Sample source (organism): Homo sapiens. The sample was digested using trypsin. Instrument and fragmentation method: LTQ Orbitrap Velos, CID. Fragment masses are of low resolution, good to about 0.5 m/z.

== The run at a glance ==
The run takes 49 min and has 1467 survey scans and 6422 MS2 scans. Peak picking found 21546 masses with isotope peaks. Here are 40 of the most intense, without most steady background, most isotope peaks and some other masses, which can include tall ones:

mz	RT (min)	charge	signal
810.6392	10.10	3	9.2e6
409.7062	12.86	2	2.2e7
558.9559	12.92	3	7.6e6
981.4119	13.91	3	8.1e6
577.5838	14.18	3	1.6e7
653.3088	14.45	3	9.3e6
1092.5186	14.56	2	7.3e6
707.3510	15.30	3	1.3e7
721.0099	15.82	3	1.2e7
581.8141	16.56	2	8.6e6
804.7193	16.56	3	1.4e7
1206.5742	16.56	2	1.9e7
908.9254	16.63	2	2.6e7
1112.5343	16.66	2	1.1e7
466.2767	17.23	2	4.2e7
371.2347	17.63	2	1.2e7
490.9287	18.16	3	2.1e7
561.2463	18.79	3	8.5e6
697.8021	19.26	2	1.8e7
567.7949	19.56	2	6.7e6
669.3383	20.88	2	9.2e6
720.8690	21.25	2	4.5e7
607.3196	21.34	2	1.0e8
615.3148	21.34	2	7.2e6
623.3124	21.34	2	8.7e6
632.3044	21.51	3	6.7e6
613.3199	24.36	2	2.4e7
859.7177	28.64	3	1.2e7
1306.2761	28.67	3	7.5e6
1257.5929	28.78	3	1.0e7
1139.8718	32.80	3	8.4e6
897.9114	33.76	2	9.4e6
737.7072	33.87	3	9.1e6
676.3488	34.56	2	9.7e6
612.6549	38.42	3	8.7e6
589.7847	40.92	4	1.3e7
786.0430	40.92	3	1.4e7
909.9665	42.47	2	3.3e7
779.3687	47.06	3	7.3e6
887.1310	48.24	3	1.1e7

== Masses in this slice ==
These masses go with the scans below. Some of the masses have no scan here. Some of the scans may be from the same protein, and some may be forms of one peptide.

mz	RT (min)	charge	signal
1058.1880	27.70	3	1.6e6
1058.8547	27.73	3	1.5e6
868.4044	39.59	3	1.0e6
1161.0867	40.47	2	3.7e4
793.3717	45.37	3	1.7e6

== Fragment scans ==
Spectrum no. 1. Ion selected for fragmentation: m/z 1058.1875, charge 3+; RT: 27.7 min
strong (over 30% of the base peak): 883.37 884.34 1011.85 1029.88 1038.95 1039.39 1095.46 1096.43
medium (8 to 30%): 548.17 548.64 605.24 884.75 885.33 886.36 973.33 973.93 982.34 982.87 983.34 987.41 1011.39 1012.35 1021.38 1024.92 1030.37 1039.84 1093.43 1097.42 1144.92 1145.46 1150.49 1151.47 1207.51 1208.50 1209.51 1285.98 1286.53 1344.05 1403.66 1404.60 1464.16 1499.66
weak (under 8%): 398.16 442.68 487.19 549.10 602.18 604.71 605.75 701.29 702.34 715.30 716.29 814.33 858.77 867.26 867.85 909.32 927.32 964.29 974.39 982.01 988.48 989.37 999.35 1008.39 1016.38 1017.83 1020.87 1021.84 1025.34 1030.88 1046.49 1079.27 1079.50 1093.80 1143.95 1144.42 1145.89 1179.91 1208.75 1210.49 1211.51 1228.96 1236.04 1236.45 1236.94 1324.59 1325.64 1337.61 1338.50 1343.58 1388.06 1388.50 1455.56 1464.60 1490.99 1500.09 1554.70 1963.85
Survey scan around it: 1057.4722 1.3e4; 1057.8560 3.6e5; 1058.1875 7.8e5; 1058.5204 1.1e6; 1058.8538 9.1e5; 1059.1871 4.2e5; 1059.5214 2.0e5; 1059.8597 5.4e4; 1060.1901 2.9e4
ID: IGNTFYVNVSLQC[+45.9877]LTYTLPLSNYM[+15.9949]LSR
Confidence: 90%
Also possible: nothing close
Fragment matches: [(886.36, "y7"), (999.35, "y8"), (1096.43, "y9"), (1209.51, "y10"), (909.32, "b8"), (1008.39, "b9"), (1095.46, "b10"), (548.17, "b10 2+"), (1208.50, "b11"), (1963.85, "b17"), (1038.95, "b18 2+"), (1143.95, "b20 2+"), (1499.66, "b26 2+"), (973.33, "b17-H2O 2+"), (1029.88, "b18-H2O 2+"), (605.24, "y10 2+ or b11 2+"), (982.34, "b17 2+ or y8-NH3"), (1097.42, "y9 iso1"), (1210.49, "y10 iso1")]

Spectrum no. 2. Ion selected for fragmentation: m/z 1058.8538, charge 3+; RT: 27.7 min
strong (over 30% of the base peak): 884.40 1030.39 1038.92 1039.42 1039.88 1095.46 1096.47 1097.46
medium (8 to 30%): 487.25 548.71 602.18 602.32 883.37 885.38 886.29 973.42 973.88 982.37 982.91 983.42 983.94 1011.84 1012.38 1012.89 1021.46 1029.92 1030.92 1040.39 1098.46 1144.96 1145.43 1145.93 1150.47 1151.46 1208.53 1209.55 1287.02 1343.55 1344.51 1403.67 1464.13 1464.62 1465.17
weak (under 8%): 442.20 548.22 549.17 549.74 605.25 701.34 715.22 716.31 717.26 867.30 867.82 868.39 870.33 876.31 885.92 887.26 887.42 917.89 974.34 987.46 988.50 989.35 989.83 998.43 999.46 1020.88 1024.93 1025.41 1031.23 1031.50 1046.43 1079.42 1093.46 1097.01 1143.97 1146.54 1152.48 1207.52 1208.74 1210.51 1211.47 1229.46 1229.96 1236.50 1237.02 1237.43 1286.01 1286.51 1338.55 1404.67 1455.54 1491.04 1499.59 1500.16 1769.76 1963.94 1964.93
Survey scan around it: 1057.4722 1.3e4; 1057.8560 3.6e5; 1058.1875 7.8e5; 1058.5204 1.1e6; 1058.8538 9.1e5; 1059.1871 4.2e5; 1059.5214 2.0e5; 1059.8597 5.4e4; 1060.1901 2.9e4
ID: IGNTFYVNVSLQC[+45.9877]LTYTLPLSNYM[+15.9949]LSR at M+2
Confidence: 40%
Also possible: IGNTFYVNVSLQ[+0.9840]C[+45.9877]LTYTLPLSNYM[+15.9949]LSR at M+1 (20%); something unlisted (40%)
The 1 Da shift has two readings: isotope or deamidation.
Fragment matches for the first candidate: [(886.29, "y7"), (999.46, "y8"), (1096.47, "y9"), (1209.55, "y10"), (983.42, "y16 2+"), (1095.46, "b10"), (1208.53, "b11"), (1963.94, "b17"), (1038.92, "b18 2+"), (1143.97, "b20 2+"), (1499.59, "b26 2+"), (868.39, "y7-H2O"), (1079.42, "y9-NH3"), (973.42, "b17-H2O 2+"), (1029.92, "b18-H2O 2+"), (548.71, "y9 2+ or b10 2+"), (982.37, "b17 2+ or y8-NH3"), (887.26, "y7 iso1"), (1210.51, "y10 iso1")]

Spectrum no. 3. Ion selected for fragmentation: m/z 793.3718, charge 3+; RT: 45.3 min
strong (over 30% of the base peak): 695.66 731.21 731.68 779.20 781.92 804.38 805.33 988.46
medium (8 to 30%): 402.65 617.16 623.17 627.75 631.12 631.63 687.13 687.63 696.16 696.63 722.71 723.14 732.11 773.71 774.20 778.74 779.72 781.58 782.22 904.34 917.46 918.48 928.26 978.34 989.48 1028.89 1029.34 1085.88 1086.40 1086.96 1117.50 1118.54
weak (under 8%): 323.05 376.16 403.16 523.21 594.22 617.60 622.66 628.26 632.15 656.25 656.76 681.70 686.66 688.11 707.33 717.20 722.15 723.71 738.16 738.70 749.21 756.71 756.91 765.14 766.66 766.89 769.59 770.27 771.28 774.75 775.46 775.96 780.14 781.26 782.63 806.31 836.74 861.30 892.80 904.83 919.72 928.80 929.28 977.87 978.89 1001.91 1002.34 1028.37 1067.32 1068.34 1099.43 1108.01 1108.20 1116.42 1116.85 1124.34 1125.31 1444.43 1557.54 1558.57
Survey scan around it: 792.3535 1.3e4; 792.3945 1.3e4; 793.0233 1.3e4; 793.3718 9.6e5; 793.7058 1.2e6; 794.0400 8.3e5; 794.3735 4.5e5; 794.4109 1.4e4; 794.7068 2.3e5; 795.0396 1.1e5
ID: KGETFSC[Methylthio]M[Oxidation]VGHEALPLAFTQK, carrying a sodium ion in place of a proton (+21.982 Da) at an undetermined site
Confidence: 40%
Also possible: something unlisted (60%)
Fragment matches: [(376.16, "y3"), (523.21, "y4"), (594.22, "y5"), (707.33, "y6"), (804.38, "y7"), (402.65, "y7 2+"), (917.46, "y8"), (988.46, "y9"), (1117.50, "y10"), (627.75, "y11 2+"), (656.25, "y12 2+"), (779.20, "y14 2+"), (1067.32, "b9"), (1124.34, "b10"), (631.12, "b11 2+"), (695.66, "b12 2+"), (731.21, "b13 2+"), (892.80, "b16 2+"), (928.26, "b17 2+"), (1001.91, "b18 2+"), (778.74, "b14-H2O 2+"), (687.13, "b12-NH3 2+ or b12-H2O 2+"), (722.71, "b13-NH3 2+ or b13-H2O 2+"), (805.33, "y7 iso1"), (918.48, "y8 iso1"), (989.48, "y9 iso1"), (1118.54, "y10 iso1")]

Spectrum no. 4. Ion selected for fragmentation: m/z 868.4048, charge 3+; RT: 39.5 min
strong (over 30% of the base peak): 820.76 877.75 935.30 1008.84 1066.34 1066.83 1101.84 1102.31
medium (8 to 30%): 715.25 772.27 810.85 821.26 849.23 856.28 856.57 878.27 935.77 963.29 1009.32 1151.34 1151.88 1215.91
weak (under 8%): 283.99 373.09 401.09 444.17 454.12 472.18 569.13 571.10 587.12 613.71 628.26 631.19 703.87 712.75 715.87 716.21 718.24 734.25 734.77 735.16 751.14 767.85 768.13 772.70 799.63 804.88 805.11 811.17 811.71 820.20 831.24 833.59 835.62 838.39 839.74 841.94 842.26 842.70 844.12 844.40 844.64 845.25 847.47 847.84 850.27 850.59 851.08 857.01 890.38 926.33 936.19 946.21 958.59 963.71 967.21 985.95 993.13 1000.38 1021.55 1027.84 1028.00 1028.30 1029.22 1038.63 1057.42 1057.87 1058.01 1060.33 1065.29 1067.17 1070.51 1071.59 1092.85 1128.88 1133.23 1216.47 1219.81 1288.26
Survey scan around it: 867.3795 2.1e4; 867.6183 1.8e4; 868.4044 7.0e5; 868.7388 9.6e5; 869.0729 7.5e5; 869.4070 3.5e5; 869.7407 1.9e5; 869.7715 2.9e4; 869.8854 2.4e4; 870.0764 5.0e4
ID: no confident match

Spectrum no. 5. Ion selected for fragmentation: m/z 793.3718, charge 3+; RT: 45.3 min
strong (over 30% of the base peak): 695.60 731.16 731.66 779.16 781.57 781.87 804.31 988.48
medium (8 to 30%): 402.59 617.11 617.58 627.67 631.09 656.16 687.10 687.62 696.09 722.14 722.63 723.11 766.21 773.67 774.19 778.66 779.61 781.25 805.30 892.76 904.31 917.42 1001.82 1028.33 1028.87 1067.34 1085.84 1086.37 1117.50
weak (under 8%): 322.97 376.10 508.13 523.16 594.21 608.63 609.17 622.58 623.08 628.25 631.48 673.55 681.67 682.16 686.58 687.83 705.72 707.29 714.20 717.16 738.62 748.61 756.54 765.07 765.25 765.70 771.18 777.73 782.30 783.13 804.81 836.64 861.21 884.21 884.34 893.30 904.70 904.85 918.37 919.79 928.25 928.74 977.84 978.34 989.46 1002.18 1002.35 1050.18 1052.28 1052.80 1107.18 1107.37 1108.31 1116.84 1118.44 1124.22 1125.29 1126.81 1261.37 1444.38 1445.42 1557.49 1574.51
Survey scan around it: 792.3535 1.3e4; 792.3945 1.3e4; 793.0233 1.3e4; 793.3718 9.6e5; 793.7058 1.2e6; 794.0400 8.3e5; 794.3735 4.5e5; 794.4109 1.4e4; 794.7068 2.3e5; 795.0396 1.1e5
ID: KGETFSC[Methylthio]M[Oxidation]VGHEALPLAFTQK with a sodium ion in place of a proton (+21.982 Da) (unlocalised)
Confidence: 40%
Also possible: something unlisted (60%)
Fragment matches: [(376.10, "y3"), (523.16, "y4"), (594.21, "y5"), (707.29, "y6"), (804.31, "y7"), (917.42, "y8"), (988.48, "y9"), (1117.50, "y10"), (627.67, "y11 2+"), (656.16, "y12 2+"), (779.16, "y14 2+"), (1067.34, "b9"), (1124.22, "b10"), (1261.37, "b11"), (631.09, "b11 2+"), (695.60, "b12 2+"), (731.16, "b13 2+"), (1574.51, "b14"), (892.76, "b16 2+"), (1001.82, "b18 2+"), (722.14, "b13-H2O 2+"), (687.10, "b12-H2O 2+ or b12-NH3 2+"), (918.37, "y8 iso1"), (989.46, "y9 iso1"), (1118.44, "y10 iso1"), (1125.29, "b10 iso1")]

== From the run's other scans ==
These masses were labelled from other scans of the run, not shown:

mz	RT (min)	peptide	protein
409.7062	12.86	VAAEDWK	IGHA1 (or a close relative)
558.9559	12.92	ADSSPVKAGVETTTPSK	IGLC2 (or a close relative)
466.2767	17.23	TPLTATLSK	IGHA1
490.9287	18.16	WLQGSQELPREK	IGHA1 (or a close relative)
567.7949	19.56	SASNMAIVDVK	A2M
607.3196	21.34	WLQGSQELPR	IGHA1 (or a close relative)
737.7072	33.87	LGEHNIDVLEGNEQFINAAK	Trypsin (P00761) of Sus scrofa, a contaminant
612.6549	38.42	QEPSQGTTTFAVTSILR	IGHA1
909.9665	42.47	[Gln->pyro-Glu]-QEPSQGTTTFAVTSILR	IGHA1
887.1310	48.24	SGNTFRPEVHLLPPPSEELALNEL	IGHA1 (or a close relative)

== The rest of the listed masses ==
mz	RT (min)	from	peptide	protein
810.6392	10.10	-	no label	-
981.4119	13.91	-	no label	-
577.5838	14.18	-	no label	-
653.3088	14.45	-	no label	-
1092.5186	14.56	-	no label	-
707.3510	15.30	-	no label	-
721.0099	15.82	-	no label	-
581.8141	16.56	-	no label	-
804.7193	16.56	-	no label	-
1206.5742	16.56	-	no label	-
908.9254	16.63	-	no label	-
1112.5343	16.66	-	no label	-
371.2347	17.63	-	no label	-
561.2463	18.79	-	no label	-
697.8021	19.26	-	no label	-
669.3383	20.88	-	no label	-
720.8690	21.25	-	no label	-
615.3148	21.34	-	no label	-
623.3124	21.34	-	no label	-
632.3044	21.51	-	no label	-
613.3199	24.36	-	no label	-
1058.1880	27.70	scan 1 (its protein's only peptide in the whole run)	IGNTFYVNVSLQC[+45.9877]LTYTLPLSNYM[+15.9949]LSR	USP17L7 (rests on one peptide)
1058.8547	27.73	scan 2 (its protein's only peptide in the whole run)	IGNTFYVNVSLQC[+45.9877]LTYTLPLSNYM[+15.9949]LSR at M+2 (only a guess)	USP17L7, if the peptide is right (rests on one peptide)
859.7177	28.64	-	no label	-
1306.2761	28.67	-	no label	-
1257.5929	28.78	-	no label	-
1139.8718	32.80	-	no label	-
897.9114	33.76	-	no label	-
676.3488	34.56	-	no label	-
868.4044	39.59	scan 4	no label	-
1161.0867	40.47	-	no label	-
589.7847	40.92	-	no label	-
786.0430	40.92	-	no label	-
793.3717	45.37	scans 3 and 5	KGETFSC[Methylthio]M[Oxidation]VGHEALPLAFTQK with a sodium ion in place of a proton (+21.982 Da); the site is not settled (only a guess)	Immunoglobulin alpha-2 heavy chain (P0DOX2) (or a close relative), if the peptide is right
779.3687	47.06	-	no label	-